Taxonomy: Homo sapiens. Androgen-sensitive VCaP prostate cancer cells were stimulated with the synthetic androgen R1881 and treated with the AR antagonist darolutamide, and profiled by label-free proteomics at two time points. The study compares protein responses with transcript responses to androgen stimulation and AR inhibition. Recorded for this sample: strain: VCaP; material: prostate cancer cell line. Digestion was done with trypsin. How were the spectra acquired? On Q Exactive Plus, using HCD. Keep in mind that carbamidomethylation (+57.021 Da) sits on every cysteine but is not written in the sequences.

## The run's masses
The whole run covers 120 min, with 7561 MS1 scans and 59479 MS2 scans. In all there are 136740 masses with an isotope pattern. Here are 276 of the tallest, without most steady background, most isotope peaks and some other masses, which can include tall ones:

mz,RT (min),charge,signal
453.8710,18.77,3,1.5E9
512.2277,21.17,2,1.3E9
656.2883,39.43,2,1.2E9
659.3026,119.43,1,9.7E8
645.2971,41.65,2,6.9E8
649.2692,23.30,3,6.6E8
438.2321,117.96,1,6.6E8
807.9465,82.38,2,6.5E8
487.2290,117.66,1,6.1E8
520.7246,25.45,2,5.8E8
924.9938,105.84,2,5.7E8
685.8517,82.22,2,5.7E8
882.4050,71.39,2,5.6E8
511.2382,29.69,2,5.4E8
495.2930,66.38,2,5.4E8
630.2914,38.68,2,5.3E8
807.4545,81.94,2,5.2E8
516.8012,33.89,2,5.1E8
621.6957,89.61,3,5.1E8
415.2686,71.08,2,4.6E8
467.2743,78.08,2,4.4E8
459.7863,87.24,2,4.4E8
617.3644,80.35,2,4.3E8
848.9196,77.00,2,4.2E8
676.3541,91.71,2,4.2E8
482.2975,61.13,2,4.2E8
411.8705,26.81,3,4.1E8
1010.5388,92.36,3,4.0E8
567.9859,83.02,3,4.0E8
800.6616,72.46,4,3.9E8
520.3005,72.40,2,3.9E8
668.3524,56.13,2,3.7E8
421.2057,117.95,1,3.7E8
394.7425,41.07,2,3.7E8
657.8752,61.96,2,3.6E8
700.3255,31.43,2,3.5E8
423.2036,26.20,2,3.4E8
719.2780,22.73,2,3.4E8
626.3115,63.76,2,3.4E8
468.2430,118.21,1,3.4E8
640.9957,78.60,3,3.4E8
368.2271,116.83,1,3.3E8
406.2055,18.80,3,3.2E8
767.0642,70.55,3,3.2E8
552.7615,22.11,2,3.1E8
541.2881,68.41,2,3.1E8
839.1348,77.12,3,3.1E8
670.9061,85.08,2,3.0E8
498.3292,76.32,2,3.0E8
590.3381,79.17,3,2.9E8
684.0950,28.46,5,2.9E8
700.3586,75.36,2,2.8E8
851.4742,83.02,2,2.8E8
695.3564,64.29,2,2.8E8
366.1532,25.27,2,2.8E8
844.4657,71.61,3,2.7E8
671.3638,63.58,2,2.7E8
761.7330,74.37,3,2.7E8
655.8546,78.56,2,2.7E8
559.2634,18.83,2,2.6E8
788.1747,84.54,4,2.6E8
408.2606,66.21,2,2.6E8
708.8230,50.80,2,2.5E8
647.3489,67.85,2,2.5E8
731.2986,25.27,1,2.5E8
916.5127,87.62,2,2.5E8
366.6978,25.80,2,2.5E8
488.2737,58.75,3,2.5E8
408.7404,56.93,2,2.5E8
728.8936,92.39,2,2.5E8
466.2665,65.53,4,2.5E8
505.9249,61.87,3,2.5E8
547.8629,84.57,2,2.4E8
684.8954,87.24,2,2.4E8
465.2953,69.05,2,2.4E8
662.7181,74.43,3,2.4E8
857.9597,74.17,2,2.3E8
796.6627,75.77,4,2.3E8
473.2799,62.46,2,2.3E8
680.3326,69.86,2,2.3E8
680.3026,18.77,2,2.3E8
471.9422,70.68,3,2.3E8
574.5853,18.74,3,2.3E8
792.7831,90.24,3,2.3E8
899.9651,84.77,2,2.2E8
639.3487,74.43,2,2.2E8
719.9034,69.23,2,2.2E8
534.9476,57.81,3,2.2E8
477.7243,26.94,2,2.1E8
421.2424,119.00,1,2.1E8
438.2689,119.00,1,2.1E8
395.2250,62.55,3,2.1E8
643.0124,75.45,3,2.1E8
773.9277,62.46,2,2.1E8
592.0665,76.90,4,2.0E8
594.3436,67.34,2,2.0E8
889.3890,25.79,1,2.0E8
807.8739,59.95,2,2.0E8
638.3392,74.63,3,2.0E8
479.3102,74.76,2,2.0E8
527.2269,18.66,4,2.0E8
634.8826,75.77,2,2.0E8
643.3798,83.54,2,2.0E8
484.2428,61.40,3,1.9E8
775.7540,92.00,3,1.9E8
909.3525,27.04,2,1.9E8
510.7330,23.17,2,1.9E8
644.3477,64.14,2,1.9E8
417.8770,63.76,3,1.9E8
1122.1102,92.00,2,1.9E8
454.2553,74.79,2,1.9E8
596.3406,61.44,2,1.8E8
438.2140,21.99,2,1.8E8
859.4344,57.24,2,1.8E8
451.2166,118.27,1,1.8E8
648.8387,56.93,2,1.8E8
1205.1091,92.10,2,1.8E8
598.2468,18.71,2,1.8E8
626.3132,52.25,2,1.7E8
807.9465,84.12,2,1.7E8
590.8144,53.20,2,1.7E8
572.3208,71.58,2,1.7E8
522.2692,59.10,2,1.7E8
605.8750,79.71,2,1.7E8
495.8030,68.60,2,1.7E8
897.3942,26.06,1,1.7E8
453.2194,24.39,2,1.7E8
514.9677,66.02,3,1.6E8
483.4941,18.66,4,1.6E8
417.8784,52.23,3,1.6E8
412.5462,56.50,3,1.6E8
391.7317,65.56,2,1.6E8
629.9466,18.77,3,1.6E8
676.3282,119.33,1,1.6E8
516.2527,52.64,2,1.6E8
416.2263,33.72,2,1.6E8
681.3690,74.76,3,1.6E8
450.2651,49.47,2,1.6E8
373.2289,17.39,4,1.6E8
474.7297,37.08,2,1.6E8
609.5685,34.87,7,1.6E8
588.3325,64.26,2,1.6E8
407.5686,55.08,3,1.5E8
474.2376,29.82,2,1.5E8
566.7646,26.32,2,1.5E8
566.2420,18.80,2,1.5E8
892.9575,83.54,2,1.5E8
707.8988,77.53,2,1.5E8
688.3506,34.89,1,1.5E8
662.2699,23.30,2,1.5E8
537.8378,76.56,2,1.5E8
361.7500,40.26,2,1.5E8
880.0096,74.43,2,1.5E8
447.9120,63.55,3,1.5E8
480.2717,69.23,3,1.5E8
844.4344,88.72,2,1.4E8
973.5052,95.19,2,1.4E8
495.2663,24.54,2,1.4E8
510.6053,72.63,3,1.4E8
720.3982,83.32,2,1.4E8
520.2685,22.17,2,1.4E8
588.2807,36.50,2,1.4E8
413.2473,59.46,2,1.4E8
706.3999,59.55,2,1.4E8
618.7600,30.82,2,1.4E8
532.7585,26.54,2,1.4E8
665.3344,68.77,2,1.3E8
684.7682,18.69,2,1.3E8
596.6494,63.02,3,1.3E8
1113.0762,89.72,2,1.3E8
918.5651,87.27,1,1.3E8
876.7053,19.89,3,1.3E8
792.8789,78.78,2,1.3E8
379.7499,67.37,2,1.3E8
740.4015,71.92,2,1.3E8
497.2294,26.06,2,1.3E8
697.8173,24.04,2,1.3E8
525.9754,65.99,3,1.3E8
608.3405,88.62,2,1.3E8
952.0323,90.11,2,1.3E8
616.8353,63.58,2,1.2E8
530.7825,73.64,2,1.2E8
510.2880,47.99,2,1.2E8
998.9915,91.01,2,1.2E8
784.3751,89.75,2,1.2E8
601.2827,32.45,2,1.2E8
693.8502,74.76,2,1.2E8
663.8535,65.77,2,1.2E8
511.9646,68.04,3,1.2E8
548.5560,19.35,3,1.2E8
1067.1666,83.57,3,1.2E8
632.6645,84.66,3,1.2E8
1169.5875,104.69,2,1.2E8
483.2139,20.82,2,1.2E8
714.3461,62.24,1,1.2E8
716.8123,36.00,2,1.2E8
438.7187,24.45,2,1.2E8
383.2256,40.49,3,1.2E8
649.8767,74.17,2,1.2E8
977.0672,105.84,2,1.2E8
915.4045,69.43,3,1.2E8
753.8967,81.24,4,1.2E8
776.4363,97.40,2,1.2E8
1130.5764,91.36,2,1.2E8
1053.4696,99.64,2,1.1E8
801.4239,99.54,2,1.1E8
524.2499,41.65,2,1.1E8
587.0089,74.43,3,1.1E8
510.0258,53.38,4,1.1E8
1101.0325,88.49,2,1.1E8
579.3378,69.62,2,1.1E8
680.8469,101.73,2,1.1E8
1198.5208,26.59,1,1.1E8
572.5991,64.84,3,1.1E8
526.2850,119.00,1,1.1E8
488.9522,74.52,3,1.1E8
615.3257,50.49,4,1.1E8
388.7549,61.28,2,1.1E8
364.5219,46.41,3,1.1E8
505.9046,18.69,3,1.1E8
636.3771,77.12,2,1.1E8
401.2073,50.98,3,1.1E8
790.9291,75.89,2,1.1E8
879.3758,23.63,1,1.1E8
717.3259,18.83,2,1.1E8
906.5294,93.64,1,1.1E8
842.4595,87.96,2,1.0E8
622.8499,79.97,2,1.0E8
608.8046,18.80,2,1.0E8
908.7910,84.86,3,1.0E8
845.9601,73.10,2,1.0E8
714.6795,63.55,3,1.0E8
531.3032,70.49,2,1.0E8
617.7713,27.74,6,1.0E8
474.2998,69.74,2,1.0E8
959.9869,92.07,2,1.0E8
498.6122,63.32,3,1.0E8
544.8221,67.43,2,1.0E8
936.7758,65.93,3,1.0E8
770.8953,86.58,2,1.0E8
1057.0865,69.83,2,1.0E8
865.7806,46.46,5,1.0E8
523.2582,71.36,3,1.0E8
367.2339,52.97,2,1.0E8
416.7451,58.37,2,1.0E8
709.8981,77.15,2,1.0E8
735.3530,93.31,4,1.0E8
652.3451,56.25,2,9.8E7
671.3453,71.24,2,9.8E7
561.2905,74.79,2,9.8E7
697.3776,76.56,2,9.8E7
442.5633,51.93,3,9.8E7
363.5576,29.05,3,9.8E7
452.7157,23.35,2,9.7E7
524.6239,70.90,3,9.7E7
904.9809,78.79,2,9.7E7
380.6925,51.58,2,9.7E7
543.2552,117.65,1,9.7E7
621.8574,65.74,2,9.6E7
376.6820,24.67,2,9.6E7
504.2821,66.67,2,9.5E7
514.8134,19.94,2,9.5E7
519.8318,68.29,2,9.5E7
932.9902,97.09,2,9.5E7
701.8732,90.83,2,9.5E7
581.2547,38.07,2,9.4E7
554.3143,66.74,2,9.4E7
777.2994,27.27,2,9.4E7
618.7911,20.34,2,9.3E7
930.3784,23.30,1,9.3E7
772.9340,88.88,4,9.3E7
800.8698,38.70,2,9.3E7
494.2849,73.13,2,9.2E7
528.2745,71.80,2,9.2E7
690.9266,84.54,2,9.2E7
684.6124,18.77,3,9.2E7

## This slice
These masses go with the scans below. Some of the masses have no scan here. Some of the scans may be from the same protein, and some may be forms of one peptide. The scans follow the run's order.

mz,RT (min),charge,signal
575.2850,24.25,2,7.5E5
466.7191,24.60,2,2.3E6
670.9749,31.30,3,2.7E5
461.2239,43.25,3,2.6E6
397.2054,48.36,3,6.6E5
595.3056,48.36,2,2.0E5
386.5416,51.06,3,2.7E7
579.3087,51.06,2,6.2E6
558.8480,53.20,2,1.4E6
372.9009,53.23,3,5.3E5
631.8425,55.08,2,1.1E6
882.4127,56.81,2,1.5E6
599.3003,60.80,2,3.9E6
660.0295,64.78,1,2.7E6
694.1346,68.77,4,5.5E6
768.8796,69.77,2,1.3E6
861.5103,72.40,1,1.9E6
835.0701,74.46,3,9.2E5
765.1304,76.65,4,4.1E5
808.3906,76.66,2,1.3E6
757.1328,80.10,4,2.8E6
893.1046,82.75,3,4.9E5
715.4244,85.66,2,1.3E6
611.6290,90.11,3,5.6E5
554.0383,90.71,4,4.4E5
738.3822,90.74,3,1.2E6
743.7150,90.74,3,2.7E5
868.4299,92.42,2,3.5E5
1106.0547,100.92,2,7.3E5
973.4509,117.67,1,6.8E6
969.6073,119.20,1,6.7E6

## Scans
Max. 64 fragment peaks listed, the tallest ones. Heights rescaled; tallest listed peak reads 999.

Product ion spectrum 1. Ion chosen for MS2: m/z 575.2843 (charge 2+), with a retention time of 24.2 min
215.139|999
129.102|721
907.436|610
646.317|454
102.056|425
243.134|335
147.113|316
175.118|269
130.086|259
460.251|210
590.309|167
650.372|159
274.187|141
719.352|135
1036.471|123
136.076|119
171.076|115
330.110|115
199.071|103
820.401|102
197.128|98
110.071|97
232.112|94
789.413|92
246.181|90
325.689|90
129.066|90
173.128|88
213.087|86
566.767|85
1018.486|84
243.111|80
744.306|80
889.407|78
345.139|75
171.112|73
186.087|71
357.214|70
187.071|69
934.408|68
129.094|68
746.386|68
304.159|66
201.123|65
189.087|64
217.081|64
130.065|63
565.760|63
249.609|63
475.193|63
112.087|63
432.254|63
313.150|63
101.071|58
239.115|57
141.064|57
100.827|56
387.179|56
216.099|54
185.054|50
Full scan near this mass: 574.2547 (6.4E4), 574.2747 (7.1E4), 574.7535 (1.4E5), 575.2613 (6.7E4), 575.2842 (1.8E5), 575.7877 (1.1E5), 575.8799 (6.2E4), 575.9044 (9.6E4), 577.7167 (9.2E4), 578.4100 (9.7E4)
Explained peaks: 147.113 y1 | 246.181 y2 | 590.309 y5 | 719.352 y6 | 820.401 y7 | 907.436 y8 | 1036.471 y9 | 243.134 b2 | 129.102 y1-H2O | 130.086 y1-NH3 | 357.214 y3-H2O | 215.139 a2 | 566.767 precursor-NH3 2+ | 345.139 int. TEN | 102.056 imm. E
Peptide: LESTENTEVK - firm, 99%
Protein: Zinc finger protein 292 (ZNF292, O60281)

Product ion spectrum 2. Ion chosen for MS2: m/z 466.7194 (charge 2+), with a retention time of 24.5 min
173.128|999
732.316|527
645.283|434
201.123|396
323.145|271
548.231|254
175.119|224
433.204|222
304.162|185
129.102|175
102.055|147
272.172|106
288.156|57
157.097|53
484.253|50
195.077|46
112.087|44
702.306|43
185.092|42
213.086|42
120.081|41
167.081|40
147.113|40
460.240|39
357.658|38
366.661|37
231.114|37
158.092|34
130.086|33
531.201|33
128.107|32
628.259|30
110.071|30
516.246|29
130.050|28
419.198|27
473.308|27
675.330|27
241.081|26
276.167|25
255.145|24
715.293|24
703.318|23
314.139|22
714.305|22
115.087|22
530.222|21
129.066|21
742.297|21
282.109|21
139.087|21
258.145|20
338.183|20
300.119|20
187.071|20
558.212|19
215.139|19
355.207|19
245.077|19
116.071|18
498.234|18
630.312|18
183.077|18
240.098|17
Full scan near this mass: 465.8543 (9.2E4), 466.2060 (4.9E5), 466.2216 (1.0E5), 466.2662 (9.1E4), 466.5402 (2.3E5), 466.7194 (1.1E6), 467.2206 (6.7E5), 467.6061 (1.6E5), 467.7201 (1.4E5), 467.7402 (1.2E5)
Explained peaks: 175.119 y1 | 304.162 y2 | 433.204 y3 | 548.231 y4 | 645.283 y5 | 323.145 y5 2+ | 732.316 y6 | 366.661 y6 2+ | 201.123 b2 | 288.156 b3 | 158.092 y1-NH3 | 530.222 y4-H2O | 531.201 y4-NH3 | 628.259 y5-NH3 | 314.139 y5-H2O 2+ | 714.305 y6-H2O | 715.293 y6-NH3 | 357.658 y6-H2O 2+ | 173.128 a2 | 157.097 int. SP-CO | 167.081 int. SP-H2O | 185.092 int. SP | 213.086 int. PD | 245.077 int. DE | 282.109 int. SPD-H2O | 300.119 int. SPD | 102.055 imm. E | 112.087 imm. R-NH3
Peptide: SLSPDEER - firm, 99%
Protein: Telomere-associated protein RIF1 (RIF1, Q5UIP0)

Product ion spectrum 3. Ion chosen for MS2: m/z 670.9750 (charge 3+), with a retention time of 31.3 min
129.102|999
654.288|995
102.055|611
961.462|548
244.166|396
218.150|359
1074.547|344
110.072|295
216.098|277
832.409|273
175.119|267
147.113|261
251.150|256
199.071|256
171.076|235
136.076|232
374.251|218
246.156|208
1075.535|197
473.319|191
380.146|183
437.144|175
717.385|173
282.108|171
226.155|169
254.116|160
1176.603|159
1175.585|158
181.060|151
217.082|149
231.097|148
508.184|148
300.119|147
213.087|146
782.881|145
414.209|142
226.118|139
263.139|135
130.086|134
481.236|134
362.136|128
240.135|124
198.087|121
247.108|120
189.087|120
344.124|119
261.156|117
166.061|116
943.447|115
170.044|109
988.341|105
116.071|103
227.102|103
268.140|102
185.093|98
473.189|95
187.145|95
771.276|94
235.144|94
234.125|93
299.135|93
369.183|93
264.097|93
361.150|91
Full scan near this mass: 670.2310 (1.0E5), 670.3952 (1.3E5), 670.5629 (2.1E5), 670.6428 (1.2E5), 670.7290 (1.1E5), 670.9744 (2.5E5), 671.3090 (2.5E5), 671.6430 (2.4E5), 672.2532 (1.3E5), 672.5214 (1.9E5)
Explained peaks: 175.119 y1 | 246.156 y2 | 374.251 y3 | 473.319 y4 | 717.385 y6 | 832.409 y7 | 961.462 y8 | 481.236 y8 2+ | 1074.547 y9 | 1175.585 y10 | 782.881 y14 2+ | 217.082 b2 | 943.447 y8-H2O | 199.071 b2-H2O | 300.119 b3-H2O | 102.055 a1 | 189.087 a2
Peptide: ESTESSNTTIEDEDVKAR - firm, 99%
Protein: Calcium/calmodulin-dependent protein kinase type II subunit delta (CAMK2D, Q13557)

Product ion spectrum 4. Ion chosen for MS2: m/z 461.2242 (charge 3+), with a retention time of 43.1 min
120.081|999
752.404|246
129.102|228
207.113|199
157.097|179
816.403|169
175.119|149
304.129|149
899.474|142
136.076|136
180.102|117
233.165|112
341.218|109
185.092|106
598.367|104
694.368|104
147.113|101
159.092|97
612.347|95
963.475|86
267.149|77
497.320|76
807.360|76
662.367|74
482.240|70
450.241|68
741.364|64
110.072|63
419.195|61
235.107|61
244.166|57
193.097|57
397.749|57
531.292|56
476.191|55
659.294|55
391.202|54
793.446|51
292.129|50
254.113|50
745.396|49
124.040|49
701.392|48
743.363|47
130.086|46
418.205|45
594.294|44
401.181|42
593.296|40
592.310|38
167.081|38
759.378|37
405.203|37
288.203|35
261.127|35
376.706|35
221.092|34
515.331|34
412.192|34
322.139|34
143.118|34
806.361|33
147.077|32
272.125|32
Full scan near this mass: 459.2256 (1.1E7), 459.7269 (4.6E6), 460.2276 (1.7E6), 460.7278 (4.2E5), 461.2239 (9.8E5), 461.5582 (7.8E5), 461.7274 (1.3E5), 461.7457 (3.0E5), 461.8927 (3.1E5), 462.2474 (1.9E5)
Explained peaks: 147.113 y1 | 244.166 y2 | 341.218 y3 | 497.320 y4 | 612.347 y5 | 759.378 y6 | 816.403 y7 | 963.475 y8 | 482.240 y8 2+ | 185.092 b2 | 272.125 b3 | 419.195 b4 | 129.102 y1-H2O | 130.086 y1-NH3 | 752.404 y7-CH4SO | 899.474 y8-CH4SO | 450.241 y8-CH4SO 2+ | 167.081 b2-H2O | 254.113 b3-H2O | 401.181 b4-H2O | 157.097 a2 | 207.113 int. SF-CO | 235.107 int. SF | 304.129 int. SSF-H2O | 322.139 int. SSF | 476.191 int. GM[+15.9949]DR | 120.081 imm. F
Peptide: PSSFFGM[+15.9949]DRPPK - firm, 99%
Protein: GDP-fucose protein O-fucosyltransferase 1 (POFUT1, Q9H488)

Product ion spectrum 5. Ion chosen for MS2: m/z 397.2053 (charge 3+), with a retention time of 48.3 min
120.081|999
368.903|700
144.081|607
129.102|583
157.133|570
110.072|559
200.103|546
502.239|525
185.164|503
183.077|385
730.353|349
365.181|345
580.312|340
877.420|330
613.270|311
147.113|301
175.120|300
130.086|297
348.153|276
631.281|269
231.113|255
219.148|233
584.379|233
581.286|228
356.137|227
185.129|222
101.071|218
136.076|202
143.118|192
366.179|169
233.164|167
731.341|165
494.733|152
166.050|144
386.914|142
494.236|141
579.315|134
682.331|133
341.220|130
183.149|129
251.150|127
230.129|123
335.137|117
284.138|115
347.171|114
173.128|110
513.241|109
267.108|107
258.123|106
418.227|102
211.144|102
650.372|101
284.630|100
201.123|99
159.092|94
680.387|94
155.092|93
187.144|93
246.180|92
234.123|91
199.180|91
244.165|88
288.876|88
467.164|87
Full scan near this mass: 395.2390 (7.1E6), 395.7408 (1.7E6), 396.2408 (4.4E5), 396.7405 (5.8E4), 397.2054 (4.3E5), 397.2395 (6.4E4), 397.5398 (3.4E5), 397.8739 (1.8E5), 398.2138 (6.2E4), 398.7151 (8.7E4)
Explained peaks: 147.113 y1 | 365.181 y2 | 502.239 y3 | 631.281 y4 | 730.353 y5 | 877.420 y6 | 185.129 b2 | 129.102 y1-H2O | 130.086 y1-NH3 | 347.171 y2-H2O | 348.153 y2-NH3 | 613.270 y4-H2O | 494.236 y7-H2O 2+ | 494.733 y7-NH3 2+ | 513.241 b8-H2O 2+ | 157.133 a2 | 366.179 int. VEH | 101.071 imm. Q | 110.072 imm. H | 120.081 imm. F | 159.092 imm. W
Peptide: LAQFVEHW[+31.9898]K - good, 90%
Protein: Spectrin alpha chain, non-erythrocytic 1 (SPTAN1, Q13813)

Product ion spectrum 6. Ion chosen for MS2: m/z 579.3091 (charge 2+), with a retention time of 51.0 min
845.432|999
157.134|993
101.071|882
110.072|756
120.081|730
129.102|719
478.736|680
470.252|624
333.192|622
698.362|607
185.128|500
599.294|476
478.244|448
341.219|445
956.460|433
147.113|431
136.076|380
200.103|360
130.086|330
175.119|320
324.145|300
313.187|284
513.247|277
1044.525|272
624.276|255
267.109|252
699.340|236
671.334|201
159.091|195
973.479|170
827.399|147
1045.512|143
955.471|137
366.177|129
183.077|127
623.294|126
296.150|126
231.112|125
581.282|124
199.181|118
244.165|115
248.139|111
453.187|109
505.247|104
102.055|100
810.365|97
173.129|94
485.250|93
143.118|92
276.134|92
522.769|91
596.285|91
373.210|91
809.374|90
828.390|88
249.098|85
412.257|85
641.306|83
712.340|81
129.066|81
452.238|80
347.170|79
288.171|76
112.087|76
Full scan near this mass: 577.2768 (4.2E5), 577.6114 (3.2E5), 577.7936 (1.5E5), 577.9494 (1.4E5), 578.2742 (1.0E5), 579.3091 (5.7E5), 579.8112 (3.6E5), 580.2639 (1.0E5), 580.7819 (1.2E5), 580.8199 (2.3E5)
Relative to scan 5, the neutral mass is about 31.99 Da lighter. The peaks in common include scan 5's b2 and y1. Shifted by that mass: scan 5's y2 to 333.192, y3 to 470.252, y4 to 599.294, y5 to 698.362, y6 to 845.432.
Explained peaks: 147.113 y1 | 333.192 y2 | 470.252 y3 | 599.294 y4 | 698.362 y5 | 845.432 y6 | 1044.525 y8 | 522.769 y8 2+ | 185.128 b2 | 313.187 b3 | 129.102 y1-H2O | 130.086 y1-NH3 | 452.238 y3-H2O | 581.282 y4-H2O | 955.471 y7-H2O | 956.460 y7-NH3 | 478.244 y7-H2O 2+ | 478.736 y7-NH3 2+ | 671.334 b6-NH3 | 157.134 a2 | 200.103 int. AQ | 248.139 int. QF-CO | 249.098 int. EH-H2O | 267.109 int. EH | 276.134 int. QF | 296.150 int. HW-CO | 324.145 int. HW | 347.170 int. AQF | 366.177 int. VEH | 453.187 int. EHW | 513.247 int. FVEH | 101.071 imm. Q | 102.055 imm. E | 110.072 imm. H | 120.081 imm. F | 159.091 imm. W
Peptide: LAQFVEHWK - firm, 99%
Protein: Spectrin alpha chain, non-erythrocytic 1 (SPTAN1, Q13813)

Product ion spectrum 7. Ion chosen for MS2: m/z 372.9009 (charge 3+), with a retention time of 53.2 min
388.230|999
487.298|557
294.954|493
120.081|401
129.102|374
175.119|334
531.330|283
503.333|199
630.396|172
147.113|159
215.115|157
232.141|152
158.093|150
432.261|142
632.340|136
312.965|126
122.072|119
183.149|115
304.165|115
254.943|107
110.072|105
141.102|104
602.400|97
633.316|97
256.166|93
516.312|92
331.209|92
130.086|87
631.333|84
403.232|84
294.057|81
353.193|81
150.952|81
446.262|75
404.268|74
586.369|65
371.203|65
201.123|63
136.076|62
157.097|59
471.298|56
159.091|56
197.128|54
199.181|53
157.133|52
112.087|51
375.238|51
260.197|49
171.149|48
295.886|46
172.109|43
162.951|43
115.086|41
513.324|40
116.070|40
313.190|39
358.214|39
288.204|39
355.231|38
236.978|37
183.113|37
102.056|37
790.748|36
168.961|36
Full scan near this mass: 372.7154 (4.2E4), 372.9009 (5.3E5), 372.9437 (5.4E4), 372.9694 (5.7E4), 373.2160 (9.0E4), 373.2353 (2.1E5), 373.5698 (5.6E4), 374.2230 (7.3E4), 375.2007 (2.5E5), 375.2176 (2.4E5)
Explained peaks: 175.119 y1 | 232.141 y2 | 331.209 y3 | 388.230 y4 | 487.298 y5 | 586.369 y6 | 432.261 b4 | 531.330 b5 | 630.396 b6 | 158.093 y1-NH3 | 215.115 y2-NH3 | 371.203 y4-NH3 | 513.324 b5-H2O | 404.268 a4 | 503.333 a5 | 602.400 a6 | 129.102 int. GV-CO | 157.097 int. GV | 256.166 int. GVV | 304.165 int. FGV | 403.232 int. FGVV | 112.087 imm. R-NH3 | 120.081 imm. F
Peptide: KFGVVVVGVGR - firm, 99%
Protein: Biliverdin reductase A (BLVRA, P53004)

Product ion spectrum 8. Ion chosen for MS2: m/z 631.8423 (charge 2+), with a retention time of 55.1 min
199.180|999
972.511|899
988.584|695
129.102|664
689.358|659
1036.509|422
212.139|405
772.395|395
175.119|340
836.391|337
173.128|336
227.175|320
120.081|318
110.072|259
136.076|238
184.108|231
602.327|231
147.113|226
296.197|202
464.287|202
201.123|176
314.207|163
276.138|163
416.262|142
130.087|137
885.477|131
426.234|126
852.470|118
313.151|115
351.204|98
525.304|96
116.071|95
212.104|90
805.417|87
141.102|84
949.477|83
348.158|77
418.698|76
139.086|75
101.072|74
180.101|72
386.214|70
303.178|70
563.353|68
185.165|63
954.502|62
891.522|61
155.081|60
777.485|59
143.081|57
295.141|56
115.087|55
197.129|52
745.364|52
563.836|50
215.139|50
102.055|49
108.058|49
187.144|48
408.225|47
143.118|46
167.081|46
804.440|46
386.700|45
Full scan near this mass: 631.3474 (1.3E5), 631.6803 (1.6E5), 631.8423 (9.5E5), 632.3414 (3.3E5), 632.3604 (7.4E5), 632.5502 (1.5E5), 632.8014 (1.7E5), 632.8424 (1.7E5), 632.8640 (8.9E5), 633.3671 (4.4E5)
Explained peaks: 175.119 y1 | 303.178 y2 | 416.262 y3 | 602.327 y5 | 689.358 y6 | 836.391 y7 | 418.698 y7 2+ | 949.477 y8 | 1036.509 y9 | 227.175 b2 | 314.207 b3 | 772.395 y7-CH4SO | 386.700 y7-CH4SO 2+ | 885.477 y8-CH4SO | 972.511 y9-CH4SO | 296.197 b3-H2O | 199.180 a2 | 348.158 int. SLM[+15.9949] | 101.072 imm. Q | 102.055 imm. E
Peptide: LISLM[+15.9949]SGELQR - firm, 99%
Protein: C2 domain-containing protein 5 (C2CD5, Q86YS7)
Looks chimeric with: M[+15.9949]KPNTLVLGFK (2+), giving 147.113 y1 | 276.138 b2 | 351.204 y3 | 464.287 y4 | 563.353 y5 | 777.485 y7 | 988.584 y9

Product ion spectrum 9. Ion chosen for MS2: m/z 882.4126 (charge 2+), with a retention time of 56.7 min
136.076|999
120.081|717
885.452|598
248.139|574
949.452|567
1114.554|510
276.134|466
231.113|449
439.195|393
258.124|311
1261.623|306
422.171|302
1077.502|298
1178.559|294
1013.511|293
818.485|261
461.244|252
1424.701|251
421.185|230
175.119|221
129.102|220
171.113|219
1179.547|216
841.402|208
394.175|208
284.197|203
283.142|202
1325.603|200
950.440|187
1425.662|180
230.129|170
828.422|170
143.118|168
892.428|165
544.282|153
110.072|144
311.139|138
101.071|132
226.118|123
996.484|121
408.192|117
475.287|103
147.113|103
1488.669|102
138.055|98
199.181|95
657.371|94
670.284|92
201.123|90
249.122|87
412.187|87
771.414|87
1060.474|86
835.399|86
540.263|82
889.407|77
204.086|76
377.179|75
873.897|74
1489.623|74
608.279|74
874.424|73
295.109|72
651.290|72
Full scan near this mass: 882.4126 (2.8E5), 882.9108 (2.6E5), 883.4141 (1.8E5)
Explained peaks: 175.119 y1 | 461.244 y4 | 608.279 y5 | 835.399 y7 | 892.428 y8 | 949.452 y9 | 1077.502 y10 | 1178.559 y11 | 1325.603 y12 | 1488.669 y13 | 276.134 b2 | 439.195 b3 | 544.282 y5-CH4SO | 828.422 y8-CH4SO | 874.424 y8-H2O | 885.452 y9-CH4SO | 1013.511 y10-CH4SO | 1060.474 y10-NH3 | 1114.554 y11-CH4SO | 1261.623 y12-CH4SO | 258.124 b2-H2O | 421.185 b3-H2O | 422.171 b3-NH3 | 670.284 b5-NH3 | 101.071 a1 | 248.139 a2 | 873.897 precursor-NH3 2+ | 231.113 int. FT-H2O | 249.122 int. FT | 283.142 int. FY-CO | 311.139 int. FY | 377.179 int. FTQ | 394.175 int. YFT-H2O | 412.187 int. YFT | 120.081 imm. F | 136.076 imm. Y
Peptide: QFYFTQGGNLM[+15.9949]SQAR - firm, 99%
Protein: DCC-interacting protein 13-alpha (APPL1, Q9UKG1)

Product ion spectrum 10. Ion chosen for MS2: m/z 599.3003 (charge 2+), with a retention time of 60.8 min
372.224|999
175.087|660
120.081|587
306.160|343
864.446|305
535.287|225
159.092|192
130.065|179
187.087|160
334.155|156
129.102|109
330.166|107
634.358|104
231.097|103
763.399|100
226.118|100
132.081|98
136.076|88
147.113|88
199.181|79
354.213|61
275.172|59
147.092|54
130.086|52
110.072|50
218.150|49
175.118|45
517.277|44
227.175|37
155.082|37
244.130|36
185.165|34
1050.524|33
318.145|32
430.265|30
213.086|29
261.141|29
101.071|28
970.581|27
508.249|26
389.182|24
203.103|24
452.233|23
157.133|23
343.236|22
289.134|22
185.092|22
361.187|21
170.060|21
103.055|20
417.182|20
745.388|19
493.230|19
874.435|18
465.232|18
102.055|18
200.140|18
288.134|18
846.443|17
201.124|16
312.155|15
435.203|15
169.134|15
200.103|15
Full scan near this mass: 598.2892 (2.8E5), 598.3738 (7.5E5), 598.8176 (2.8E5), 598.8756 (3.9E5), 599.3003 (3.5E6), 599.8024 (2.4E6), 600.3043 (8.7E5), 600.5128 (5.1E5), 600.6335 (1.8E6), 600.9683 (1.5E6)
Explained peaks: 147.113 y1 | 218.150 y2 | 275.172 y3 | 372.224 y4 | 535.287 y5 | 634.358 y6 | 763.399 y7 | 864.446 y8 | 1050.524 y9 | 334.155 b2 | 435.203 b3 | 129.102 y1-H2O | 130.086 y1-NH3 | 200.140 y2-H2O | 201.124 y2-NH3 | 354.213 y4-H2O | 745.388 y7-H2O | 846.443 y8-H2O | 306.160 a2 | 155.082 int. PG | 203.103 int. TE-CO | 213.086 int. TE-H2O | 226.118 int. PGA | 231.097 int. TE | 288.134 int. WT | 312.155 int. TEV-H2O | 318.145 int. YPG | 330.166 int. TEV | 389.182 int. YPGA | 493.230 int. TEVY | 102.055 imm. E | 120.081 imm. F | 136.076 imm. Y | 159.092 imm. W
Peptide: FWTEVYPGAK - firm, 99%
Protein: Ribosome biogenesis protein BMS1 homolog (BMS1, Q14692)

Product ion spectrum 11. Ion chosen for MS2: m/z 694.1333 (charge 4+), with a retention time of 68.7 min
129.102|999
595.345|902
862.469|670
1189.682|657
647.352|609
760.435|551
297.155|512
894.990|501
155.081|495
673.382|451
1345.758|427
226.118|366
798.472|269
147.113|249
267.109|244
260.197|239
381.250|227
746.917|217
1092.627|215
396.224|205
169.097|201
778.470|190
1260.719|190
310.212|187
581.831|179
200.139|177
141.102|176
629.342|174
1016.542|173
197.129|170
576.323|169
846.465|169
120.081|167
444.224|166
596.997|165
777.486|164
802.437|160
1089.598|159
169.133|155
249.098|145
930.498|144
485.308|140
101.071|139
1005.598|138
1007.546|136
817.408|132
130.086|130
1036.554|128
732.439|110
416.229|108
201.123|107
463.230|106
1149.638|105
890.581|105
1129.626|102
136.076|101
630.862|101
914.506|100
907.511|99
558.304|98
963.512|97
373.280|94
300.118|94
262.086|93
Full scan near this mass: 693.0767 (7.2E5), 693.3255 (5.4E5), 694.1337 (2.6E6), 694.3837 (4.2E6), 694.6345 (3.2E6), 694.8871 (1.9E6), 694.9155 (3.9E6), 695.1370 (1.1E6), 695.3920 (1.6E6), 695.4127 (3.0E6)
Explained peaks: 147.113 y1 | 485.308 y4 | 778.470 y6 | 907.511 y7 | 1036.554 y8 | 1149.638 y9 | 1345.758 y11 | 673.382 y11 2+ | 746.917 y12 2+ | 846.465 y14 2+ | 894.990 y15 2+ | 596.997 y15 3+ | 1007.546 y18 2+ | 267.109 b2 | 463.230 b4 | 647.352 b6 | 760.435 b7 | 914.506 b9 | 129.102 y1-H2O | 130.086 y1-NH3 | 802.437 y13-NH3 2+ | 249.098 b2-H2O | 558.304 b5-H2O | 629.342 b6-H2O | 732.439 a7 | 226.118 int. PGA | 297.155 int. PAQ | 310.212 int. PVL | 381.250 int. PVLA | 444.224 int. PAQF | 101.071 imm. Q | 120.081 imm. F
Peptide: EHPVLALPGAPAQFPVLEEHRPLQK - firm, 98%
Protein: GDP-fucose protein O-fucosyltransferase 1 (POFUT1, Q9H488)

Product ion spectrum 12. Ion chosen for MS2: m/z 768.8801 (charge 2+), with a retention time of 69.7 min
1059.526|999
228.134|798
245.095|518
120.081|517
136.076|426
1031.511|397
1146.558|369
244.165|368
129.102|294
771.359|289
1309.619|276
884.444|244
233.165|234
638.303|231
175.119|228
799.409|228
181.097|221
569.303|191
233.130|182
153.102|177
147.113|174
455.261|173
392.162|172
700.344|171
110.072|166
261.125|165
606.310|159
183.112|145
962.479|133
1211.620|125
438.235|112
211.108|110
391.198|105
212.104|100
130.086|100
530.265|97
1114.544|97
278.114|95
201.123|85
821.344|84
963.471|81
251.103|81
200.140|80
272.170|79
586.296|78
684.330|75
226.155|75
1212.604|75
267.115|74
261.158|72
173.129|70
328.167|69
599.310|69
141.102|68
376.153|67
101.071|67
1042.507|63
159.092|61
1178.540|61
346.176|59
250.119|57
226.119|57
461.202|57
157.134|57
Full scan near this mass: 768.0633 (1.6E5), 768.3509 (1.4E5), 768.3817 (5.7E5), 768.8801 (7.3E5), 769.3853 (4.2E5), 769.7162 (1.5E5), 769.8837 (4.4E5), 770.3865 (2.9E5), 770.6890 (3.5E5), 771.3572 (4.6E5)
Explained peaks: 175.119 y1 | 586.296 y4 | 700.344 y5 | 799.409 y6 | 962.479 y7 | 1059.526 y8 | 530.265 y8 2+ | 1146.558 y9 | 1309.619 y10 | 228.134 b2 | 391.198 b3 | 1042.507 y8-NH3 | 211.108 b2-NH3 | 461.202 b4-NH3 | 200.140 a2 | 233.130 int. PY-CO | 250.119 int. NY-CO | 251.103 int. YS | 261.125 int. PY | 278.114 int. NY | 120.081 imm. F | 136.076 imm. Y
Peptide: INYSPYVNYFTR - firm, 99%
Protein: Probable C-mannosyltransferase DPY19L4 (DPY19L4, Q7Z388)

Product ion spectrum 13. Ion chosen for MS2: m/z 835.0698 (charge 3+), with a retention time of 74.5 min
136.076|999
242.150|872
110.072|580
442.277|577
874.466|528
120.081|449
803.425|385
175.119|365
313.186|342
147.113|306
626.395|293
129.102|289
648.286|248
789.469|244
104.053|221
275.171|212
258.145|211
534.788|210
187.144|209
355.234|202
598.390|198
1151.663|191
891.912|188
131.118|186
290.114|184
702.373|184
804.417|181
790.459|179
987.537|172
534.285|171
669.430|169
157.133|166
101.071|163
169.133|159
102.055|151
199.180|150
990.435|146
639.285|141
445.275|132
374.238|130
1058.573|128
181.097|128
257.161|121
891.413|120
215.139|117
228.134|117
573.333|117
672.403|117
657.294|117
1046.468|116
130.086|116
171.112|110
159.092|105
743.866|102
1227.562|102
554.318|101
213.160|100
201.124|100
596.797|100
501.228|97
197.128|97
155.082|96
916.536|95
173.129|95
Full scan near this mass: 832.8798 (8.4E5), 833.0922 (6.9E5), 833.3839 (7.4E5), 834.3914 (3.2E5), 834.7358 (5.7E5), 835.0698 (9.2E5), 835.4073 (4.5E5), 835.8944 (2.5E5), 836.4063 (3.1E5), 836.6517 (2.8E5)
Explained peaks: 147.113 y1 | 275.171 y2 | 374.238 y3 | 445.275 y4 | 573.333 y5 | 702.373 y6 | 803.425 y7 | 874.466 y8 | 987.537 y9 | 1058.573 y10 | 657.294 b11 2+ | 129.102 y1-H2O | 130.086 y1-NH3 | 257.161 y2-H2O | 258.145 y2-NH3 | 1046.468 b9-NH3 | 648.286 b11-H2O 2+ | 891.912 b16-H2O 2+ | 101.071 a1 | 290.114 int. SMA | 102.055 imm. E | 104.053 imm. M | 110.072 imm. H | 136.076 imm. Y
Peptide: QYDVHSLYGYSMAIATEQAVQK with an M+1 precursor - firm, 99%
Protein: Sucrase-isomaltase, intestinal (SI, P14410)

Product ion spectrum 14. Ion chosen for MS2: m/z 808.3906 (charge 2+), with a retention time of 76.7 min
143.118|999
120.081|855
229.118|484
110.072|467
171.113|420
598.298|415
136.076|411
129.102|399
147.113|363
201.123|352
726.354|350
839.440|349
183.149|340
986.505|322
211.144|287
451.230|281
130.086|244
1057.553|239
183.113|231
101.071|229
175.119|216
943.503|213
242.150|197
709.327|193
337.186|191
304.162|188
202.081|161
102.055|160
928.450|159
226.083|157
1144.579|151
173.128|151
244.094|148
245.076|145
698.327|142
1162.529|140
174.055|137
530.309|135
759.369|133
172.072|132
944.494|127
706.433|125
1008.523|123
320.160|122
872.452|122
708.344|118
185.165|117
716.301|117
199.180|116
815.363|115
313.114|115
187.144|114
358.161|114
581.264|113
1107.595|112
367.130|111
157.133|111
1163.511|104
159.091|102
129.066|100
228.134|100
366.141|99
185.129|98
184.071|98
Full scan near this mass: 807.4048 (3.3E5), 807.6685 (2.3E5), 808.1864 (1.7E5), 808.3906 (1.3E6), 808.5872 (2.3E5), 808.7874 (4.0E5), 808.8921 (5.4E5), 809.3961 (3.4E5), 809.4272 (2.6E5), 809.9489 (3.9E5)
Explained peaks: 147.113 y1 | 337.186 y2 | 451.230 y3 | 598.298 y4 | 726.354 y5 | 839.440 y6 | 986.505 y7 | 1057.553 y8 | 1144.579 y9 | 229.118 b2 | 358.161 b3 | 129.102 y1-H2O | 130.086 y1-NH3 | 320.160 y2-NH3 | 709.327 y5-NH3 | 201.123 a2 | 101.071 imm. Q | 102.055 imm. E | 120.081 imm. F | 159.091 imm. W
Peptide: LDENSAFLQFNW[+3.9949]K - good, 90%
Protein: Spectrin alpha chain, non-erythrocytic 1 (SPTAN1, Q13813)

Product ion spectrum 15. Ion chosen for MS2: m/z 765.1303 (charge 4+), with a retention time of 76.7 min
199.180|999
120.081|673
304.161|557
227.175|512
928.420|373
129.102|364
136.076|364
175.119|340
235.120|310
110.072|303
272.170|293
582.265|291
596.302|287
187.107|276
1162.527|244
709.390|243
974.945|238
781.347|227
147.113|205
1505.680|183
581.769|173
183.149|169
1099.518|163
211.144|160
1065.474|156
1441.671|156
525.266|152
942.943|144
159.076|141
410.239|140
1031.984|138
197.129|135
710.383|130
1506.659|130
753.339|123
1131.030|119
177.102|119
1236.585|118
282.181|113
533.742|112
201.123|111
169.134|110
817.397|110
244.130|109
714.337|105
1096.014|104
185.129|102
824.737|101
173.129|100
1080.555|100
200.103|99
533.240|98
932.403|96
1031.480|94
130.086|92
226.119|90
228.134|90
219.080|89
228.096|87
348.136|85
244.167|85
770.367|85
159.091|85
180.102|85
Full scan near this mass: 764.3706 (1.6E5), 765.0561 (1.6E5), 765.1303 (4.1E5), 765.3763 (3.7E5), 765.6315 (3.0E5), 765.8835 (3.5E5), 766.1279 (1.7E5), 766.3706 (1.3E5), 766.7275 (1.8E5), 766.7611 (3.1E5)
Explained peaks: 175.119 y1 | 272.170 y2 | 714.337 y6 | 932.403 y7 | 1505.680 y12 | 753.339 y12 2+ | 817.397 y13 2+ | 974.945 y16 2+ | 1031.480 y17 2+ | 1131.030 y19 2+ | 227.175 b2 | 942.943 y16-CH4SO 2+ | 199.180 a2 | 282.181 int. PLA | 410.239 int. PLAQ | 110.072 imm. H | 136.076 imm. Y | 159.091 imm. W | 1031.984 y17 2+ isotope
Peptide: LLASSDPLAQIAEDKPYAELW[+31.9898]M[+15.9949]GTHPR - tentative, 40%
Protein: Mannose-6-phosphate isomerase (MPI, P34949), if the peptide is right

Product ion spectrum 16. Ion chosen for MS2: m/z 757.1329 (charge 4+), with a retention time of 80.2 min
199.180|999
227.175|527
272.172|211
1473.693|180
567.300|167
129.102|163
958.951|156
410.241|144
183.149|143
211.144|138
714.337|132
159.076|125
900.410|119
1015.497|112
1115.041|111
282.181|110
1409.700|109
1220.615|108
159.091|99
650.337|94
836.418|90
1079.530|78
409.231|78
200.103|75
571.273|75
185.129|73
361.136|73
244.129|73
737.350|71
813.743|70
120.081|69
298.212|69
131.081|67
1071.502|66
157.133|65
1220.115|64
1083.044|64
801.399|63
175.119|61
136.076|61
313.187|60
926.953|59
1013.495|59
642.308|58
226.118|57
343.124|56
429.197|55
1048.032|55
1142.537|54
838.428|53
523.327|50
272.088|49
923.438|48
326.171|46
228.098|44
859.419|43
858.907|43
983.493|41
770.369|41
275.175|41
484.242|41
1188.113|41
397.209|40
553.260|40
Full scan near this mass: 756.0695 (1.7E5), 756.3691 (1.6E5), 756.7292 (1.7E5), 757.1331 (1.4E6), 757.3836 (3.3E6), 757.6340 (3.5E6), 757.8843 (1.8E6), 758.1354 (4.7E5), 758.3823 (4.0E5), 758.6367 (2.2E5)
Explained peaks: 175.119 y1 | 272.172 y2 | 409.231 y3 | 567.300 y5 | 714.337 y6 | 900.410 y7 | 1013.495 y8 | 1142.537 y9 | 1473.693 y12 | 737.350 y12 2+ | 801.399 y13 2+ | 858.907 y14 2+ | 923.438 y15 2+ | 958.951 y16 2+ | 1015.497 y17 2+ | 1079.530 y18 2+ | 1115.041 y19 2+ | 1220.115 y21 2+ | 813.743 y21 3+ | 227.175 b2 | 298.212 b3 | 650.337 y6-CH4SO | 836.418 y7-CH4SO | 1409.700 y12-CH4SO | 926.953 y16-CH4SO 2+ | 983.493 y17-CH4SO 2+ | 1083.044 y19-CH4SO 2+ | 1188.113 y21-CH4SO 2+ | 199.180 a2 | 131.081 int. AS-CO | 157.133 int. LA-CO | 159.076 int. AS | 183.149 int. PL-CO | 185.129 int. LA | 200.103 int. AQ | 211.144 int. PL | 244.129 int. DK | 282.181 int. PLA | 313.187 int. LAQ | 326.171 int. DPL | 361.136 int. ASSD | 397.209 int. DPLA | 410.241 int. PLAQ | 429.197 int. IAED | 523.327 int. PLAQI | 136.076 imm. Y | 159.091 imm. W | 1220.615 y21 2+ isotope
Peptide: LLASSDPLAQIAEDKPYAELWM[+15.9949]GTHPR - firm, 99%
Protein: Mannose-6-phosphate isomerase (MPI, P34949)

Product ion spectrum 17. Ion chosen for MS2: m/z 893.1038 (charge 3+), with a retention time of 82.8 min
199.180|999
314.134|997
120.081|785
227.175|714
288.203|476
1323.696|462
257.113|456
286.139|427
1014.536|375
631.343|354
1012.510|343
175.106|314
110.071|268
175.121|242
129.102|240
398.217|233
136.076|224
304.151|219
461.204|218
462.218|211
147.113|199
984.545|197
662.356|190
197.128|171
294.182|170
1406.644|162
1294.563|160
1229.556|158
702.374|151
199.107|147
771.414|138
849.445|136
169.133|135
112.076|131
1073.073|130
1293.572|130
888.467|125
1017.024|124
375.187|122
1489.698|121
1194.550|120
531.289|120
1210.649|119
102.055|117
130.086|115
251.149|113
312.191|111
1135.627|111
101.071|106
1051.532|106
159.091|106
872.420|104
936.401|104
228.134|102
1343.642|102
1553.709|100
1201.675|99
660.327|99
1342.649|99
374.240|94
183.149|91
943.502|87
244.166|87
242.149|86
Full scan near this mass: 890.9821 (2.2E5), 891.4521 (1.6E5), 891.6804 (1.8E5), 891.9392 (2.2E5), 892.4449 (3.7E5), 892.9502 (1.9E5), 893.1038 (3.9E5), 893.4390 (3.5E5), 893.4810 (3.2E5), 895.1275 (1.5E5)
Explained peaks: 175.121 y1 | 288.203 y2 | 531.289 y4 | 660.327 y5 | 936.401 y7 | 1293.572 y11 | 1406.644 y12 | 1553.709 y13 | 227.175 b2 | 1342.649 y12-CH4SO | 199.180 a2 | 398.217 int. HFL | 101.071 imm. Q | 102.055 imm. E | 110.071 imm. H | 120.081 imm. F | 1343.642 y12-CH4SO isotope
Peptide: LLLNGFDDVHFLGSNVM[+15.9949]EEQDLR - good, 90%
Protein: Ankyrin repeat and SAM domain-containing protein 1A (ANKS1A, Q92625)

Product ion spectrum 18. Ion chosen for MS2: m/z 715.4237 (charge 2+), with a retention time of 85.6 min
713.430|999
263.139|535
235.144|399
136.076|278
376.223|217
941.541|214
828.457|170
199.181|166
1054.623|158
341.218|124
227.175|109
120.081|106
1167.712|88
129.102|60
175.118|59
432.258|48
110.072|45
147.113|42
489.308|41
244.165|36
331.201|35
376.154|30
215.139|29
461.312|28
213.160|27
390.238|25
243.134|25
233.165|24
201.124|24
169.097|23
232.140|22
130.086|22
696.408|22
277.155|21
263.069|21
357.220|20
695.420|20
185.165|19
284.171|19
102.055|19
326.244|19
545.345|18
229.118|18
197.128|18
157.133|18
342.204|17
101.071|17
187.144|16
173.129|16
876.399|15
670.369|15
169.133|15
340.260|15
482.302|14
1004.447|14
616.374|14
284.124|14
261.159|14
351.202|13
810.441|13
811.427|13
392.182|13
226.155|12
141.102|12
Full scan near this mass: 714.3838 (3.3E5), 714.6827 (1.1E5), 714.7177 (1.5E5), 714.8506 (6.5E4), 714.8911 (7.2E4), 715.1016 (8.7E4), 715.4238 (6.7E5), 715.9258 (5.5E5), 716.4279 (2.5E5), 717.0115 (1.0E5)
Explained peaks: 175.118 y1 | 232.140 y2 | 432.258 y4 | 545.345 y5 | 616.374 y6 | 713.430 y7 | 357.220 y7 2+ | 828.457 y8 | 941.541 y9 | 1054.623 y10 | 1167.712 y11 | 263.139 b2 | 376.223 b3 | 489.308 b4 | 695.420 y7-H2O | 696.408 y7-NH3 | 810.441 y8-H2O | 811.427 y8-NH3 | 235.144 a2 | 461.312 a4 | 141.102 int. PA-CO | 169.097 int. PA | 173.129 int. IS-CO | 185.165 int. VI-CO | 199.181 int. II-CO | 201.124 int. IS | 213.160 int. VI | 227.175 int. II | 229.118 int. LD | 284.124 int. DPA | 326.244 int. VII | 340.260 int. IIL | 342.204 int. ILD | 136.076 imm. Y
Peptide: YVIILDPAISIGR - firm, 99%
Protein: Sucrase-isomaltase, intestinal (SI, P14410)

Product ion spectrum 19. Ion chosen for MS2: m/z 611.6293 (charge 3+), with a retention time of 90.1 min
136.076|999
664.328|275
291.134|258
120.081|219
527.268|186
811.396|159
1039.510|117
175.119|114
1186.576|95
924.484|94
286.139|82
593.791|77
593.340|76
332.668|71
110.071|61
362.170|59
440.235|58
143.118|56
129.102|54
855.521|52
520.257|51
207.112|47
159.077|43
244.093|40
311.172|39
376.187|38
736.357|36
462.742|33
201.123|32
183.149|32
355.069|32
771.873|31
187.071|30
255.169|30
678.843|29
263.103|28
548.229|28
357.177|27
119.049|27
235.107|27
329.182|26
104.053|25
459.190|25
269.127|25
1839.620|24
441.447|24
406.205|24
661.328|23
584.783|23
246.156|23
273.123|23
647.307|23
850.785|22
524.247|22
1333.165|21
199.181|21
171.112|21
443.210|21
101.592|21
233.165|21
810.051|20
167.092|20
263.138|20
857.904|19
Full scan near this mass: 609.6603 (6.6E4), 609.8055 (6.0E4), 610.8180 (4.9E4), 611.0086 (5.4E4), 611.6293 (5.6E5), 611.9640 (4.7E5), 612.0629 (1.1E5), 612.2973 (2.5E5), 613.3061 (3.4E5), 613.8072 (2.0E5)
Explained peaks: 175.119 y1 | 246.156 y2 | 440.235 y4 | 527.268 y5 | 664.328 y6 | 332.668 y6 2+ | 811.396 y7 | 406.205 y7 2+ | 924.484 y8 | 462.742 y8 2+ | 1039.510 y9 | 520.257 y9 2+ | 1186.576 y10 | 593.791 y10 2+ | 678.843 y12 2+ | 736.357 y13 2+ | 771.873 y14 2+ | 291.134 b2 | 362.170 b3 | 647.307 b6 | 584.783 y10-H2O 2+ | 273.123 b2-H2O | 459.190 b4-H2O | 263.138 a2 | 143.118 int. GI-CO | 159.077 int. AD-CO | 171.112 int. GI | 187.071 int. AD | 207.112 int. YA-CO | 235.107 int. YA | 244.093 int. ADG | 263.103 int. FD | 286.139 int. DGI | 357.177 int. ADGI | 376.187 int. IFD | 110.071 imm. H | 120.081 imm. F | 136.076 imm. Y
Peptide: [+27.9949]-VYADGIFDLFHSGHAR - fair, 80%
Protein: Choline-phosphate cytidylyltransferase A (PCYT1A, P49585) (or a close relative), if the peptide is right

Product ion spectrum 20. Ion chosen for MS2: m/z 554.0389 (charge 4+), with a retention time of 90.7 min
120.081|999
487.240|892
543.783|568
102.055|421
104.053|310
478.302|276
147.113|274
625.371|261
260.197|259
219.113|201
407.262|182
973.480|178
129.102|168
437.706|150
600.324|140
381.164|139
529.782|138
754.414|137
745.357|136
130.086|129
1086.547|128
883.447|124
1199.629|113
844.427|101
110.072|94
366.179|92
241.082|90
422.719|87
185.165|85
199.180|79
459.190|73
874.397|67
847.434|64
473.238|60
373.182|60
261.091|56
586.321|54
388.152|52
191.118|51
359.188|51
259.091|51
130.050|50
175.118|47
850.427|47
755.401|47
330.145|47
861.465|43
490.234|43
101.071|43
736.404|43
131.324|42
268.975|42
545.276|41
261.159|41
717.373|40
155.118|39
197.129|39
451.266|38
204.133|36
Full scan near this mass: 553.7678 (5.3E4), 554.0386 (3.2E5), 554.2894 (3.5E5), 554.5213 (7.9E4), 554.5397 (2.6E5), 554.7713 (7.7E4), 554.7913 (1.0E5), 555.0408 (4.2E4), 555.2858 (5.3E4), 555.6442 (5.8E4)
Explained peaks: 147.113 y1 | 260.197 y2 | 407.262 y3 | 204.133 y3 2+ | 478.302 y4 | 625.371 y5 | 754.414 y6 | 883.447 y7 | 745.357 b6 | 373.182 b6 2+ | 844.427 b7 | 422.719 b7 2+ | 973.480 b8 | 487.240 b8 2+ | 1086.547 b9 | 543.783 b9 2+ | 1199.629 b10 | 600.324 b10 2+ | 129.102 y1-H2O | 130.086 y1-NH3 | 736.404 y6-H2O | 185.165 a2 | 191.118 int. FA-CO | 219.113 int. FA | 241.082 int. EE-H2O | 259.091 int. EE | 261.091 int. ME | 261.159 int. FL | 366.179 int. EHV | 102.055 imm. E | 104.053 imm. M | 110.072 imm. H | 120.081 imm. F
Peptide: VLHEEHVELLMEEFAFLK - firm, 99%
Protein: Biliverdin reductase A (BLVRA, P53004)

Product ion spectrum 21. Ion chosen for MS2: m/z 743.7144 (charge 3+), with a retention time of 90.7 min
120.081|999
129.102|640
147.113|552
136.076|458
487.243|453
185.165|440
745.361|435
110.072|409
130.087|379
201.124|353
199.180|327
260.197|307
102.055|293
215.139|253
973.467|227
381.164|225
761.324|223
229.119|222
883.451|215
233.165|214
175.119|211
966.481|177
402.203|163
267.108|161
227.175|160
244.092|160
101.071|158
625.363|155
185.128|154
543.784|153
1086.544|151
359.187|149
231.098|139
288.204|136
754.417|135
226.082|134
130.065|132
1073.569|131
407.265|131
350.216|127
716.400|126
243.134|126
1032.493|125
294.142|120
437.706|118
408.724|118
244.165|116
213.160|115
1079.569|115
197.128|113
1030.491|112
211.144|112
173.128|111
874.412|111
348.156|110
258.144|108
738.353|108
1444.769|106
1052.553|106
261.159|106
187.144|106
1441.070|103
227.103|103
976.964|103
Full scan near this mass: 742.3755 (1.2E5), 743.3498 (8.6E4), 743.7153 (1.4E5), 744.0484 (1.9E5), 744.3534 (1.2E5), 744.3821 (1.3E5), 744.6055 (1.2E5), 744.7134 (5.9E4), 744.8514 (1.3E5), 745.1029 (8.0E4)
Against scan 20, this peptide measures about 15.99 Da heavier. The peaks in common include that scan's b9, b9 2+, y1, y2, y3, y5, y6 and y7.
Explained peaks: 147.113 y1 | 260.197 y2 | 407.265 y3 | 625.363 y5 | 754.417 y6 | 883.451 y7 | 1030.491 y8 | 213.160 b2 | 350.216 b3 | 745.361 b6 | 973.467 b8 | 487.243 b8 2+ | 1086.544 b9 | 543.784 b9 2+ | 738.353 b12 2+ | 129.102 y1-H2O | 130.087 y1-NH3 | 1079.569 y9-CH4SO | 185.165 a2 | 199.180 int. LL-CO | 201.124 int. VE-CO | 215.139 int. EL-CO | 227.175 int. LL | 229.119 int. VE | 233.165 int. FL-CO | 243.134 int. EL | 261.159 int. FL | 267.108 int. HE | 348.156 int. EFA | 102.055 imm. E | 110.072 imm. H | 120.081 imm. F
Peptide: VLHEEHVELLM[+15.9949]EEFAFLK - firm, 98%
Protein: Biliverdin reductase A (BLVRA, P53004)

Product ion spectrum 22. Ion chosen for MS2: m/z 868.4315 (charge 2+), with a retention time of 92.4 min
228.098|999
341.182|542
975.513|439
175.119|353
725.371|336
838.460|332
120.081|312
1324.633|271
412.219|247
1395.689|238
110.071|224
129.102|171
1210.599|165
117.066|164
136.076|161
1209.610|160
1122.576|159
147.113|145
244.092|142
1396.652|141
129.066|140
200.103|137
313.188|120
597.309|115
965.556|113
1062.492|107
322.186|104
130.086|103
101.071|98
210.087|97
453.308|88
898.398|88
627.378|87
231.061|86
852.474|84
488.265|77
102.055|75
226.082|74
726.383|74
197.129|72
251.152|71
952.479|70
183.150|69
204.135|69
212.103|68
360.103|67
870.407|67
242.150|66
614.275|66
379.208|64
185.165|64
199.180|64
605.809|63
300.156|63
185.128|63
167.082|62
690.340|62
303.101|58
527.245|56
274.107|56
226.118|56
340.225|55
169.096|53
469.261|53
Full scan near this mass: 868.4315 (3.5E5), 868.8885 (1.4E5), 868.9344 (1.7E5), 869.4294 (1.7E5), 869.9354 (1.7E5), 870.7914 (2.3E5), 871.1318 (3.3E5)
Explained peaks: 175.119 y1 | 322.186 y2 | 469.261 y3 | 597.309 y4 | 725.371 y5 | 838.460 y6 | 975.513 y7 | 488.265 y7 2+ | 1122.576 y8 | 1209.610 y9 | 1324.633 y10 | 1395.689 y11 | 228.098 b2 | 341.182 b3 | 412.219 b4 | 527.245 b5 | 614.275 b6 | 898.398 b8 | 210.087 b2-H2O | 1396.652 b12-H2O | 200.103 a2 | 313.188 a3 | 870.407 a8 | 185.128 int. LA | 242.150 int. QL | 251.152 int. HL | 300.156 int. LAD | 379.208 int. HLQ | 101.071 imm. Q | 110.071 imm. H | 120.081 imm. F
Peptide: [+27.9949]-AQLADSFHLQQFFR - good, 90%
Protein: Spectrin alpha chain, non-erythrocytic 1 (SPTAN1, Q13813)

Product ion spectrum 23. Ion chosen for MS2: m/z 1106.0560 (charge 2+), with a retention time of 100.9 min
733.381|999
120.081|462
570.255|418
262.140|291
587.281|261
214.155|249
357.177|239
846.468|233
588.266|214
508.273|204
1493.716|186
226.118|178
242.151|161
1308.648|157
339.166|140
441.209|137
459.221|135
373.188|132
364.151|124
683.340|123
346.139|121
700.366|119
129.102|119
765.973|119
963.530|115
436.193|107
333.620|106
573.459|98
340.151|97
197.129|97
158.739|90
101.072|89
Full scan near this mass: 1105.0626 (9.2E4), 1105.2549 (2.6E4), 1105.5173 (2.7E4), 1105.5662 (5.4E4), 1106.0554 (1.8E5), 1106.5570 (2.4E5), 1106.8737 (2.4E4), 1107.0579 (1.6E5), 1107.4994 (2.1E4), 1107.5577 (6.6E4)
Explained peaks: 262.140 y2 | 508.273 y4 | 733.381 y6 | 846.468 y7 | 1493.716 y13 | 242.151 b2 | 357.177 b3 | 129.102 y1-H2O | 339.166 b3-H2O | 340.151 b3-NH3 | 587.281 b5-H2O | 588.266 b5-NH3 | 700.366 b6-H2O | 101.072 a1 | 214.155 a2 | 226.118 int. PQ | 346.139 int. DFT-H2O | 364.151 int. DFT | 373.188 int. PQF | 120.081 imm. F
Peptide: QLDFTIGEAFQDLPQFVDK - good, 90%
Protein: Sucrase-isomaltase, intestinal (SI, P14410)

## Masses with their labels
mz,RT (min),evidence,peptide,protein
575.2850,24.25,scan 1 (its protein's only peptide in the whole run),LESTENTEVK,ZNF292 (rests on one peptide)
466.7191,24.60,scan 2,SLSPDEER,RIF1
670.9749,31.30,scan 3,ESTESSNTTIEDEDVKAR,CAMK2D
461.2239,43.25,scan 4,PSSFFGM[+15.9949]DRPPK,POFUT1
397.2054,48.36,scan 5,LAQFVEHW[+31.9898]K,SPTAN1
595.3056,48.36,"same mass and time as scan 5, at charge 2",LAQFVEHW[+31.9898]K,SPTAN1
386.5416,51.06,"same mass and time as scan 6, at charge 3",LAQFVEHWK,SPTAN1
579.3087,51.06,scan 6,LAQFVEHWK,SPTAN1
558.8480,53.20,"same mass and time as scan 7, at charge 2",KFGVVVVGVGR,BLVRA
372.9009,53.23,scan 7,KFGVVVVGVGR,BLVRA
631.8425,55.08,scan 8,LISLM[+15.9949]SGELQR,C2CD5
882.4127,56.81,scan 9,QFYFTQGGNLM[+15.9949]SQAR,APPL1
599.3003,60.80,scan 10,FWTEVYPGAK,BMS1
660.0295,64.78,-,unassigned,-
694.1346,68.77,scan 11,EHPVLALPGAPAQFPVLEEHRPLQK,POFUT1
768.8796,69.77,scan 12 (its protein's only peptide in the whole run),INYSPYVNYFTR,DPY19L4 (rests on one peptide)
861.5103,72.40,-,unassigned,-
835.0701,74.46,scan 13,QYDVHSLYGYSMAIATEQAVQK with an M+1 precursor,SI
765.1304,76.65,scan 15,LLASSDPLAQIAEDKPYAELW[+31.9898]M[+15.9949]GTHPR (only a guess),"MPI, if the peptide is right"
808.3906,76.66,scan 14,LDENSAFLQFNW[+3.9949]K,SPTAN1
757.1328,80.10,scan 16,LLASSDPLAQIAEDKPYAELWM[+15.9949]GTHPR,MPI
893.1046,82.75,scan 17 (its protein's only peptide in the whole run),LLLNGFDDVHFLGSNVM[+15.9949]EEQDLR,ANKS1A (rests on one peptide)
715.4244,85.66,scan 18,YVIILDPAISIGR,SI
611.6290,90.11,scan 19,[+27.9949]-VYADGIFDLFHSGHAR (uncertain),"PCYT1A (or a close relative), if the peptide is right"
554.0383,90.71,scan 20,VLHEEHVELLMEEFAFLK,BLVRA
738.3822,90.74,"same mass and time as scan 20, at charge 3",VLHEEHVELLMEEFAFLK,BLVRA
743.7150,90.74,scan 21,VLHEEHVELLM[+15.9949]EEFAFLK,BLVRA
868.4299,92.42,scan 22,[+27.9949]-AQLADSFHLQQFFR,SPTAN1
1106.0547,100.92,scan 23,QLDFTIGEAFQDLPQFVDK,SI
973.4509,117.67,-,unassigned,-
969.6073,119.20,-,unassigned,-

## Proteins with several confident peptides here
- Scans 4 and 11: 2 peptides of GDP-fucose protein O-fucosyltransferase 1 (POFUT1, Q9H488). These scans cover residues 186-210 and 372-383 of its 388 residues.
- Scans 5, 6, 14 and 22: 3 peptides of Spectrin alpha chain, non-erythrocytic 1 (SPTAN1, Q13813). These scans cover residues 567-580, 1845-1853 and 1972-1984 of its 2472 residues.
- Scans 7, 20 and 21: 2 peptides of Biliverdin reductase A (BLVRA, P53004). These scans cover residues 8-18 and 120-137 of its 296 residues.
- Scans 13, 18 and 23: 3 peptides of Sucrase-isomaltase, intestinal (SI, P14410). These scans cover residues 422-434, 555-576 and 1266-1284 of its 1827 residues.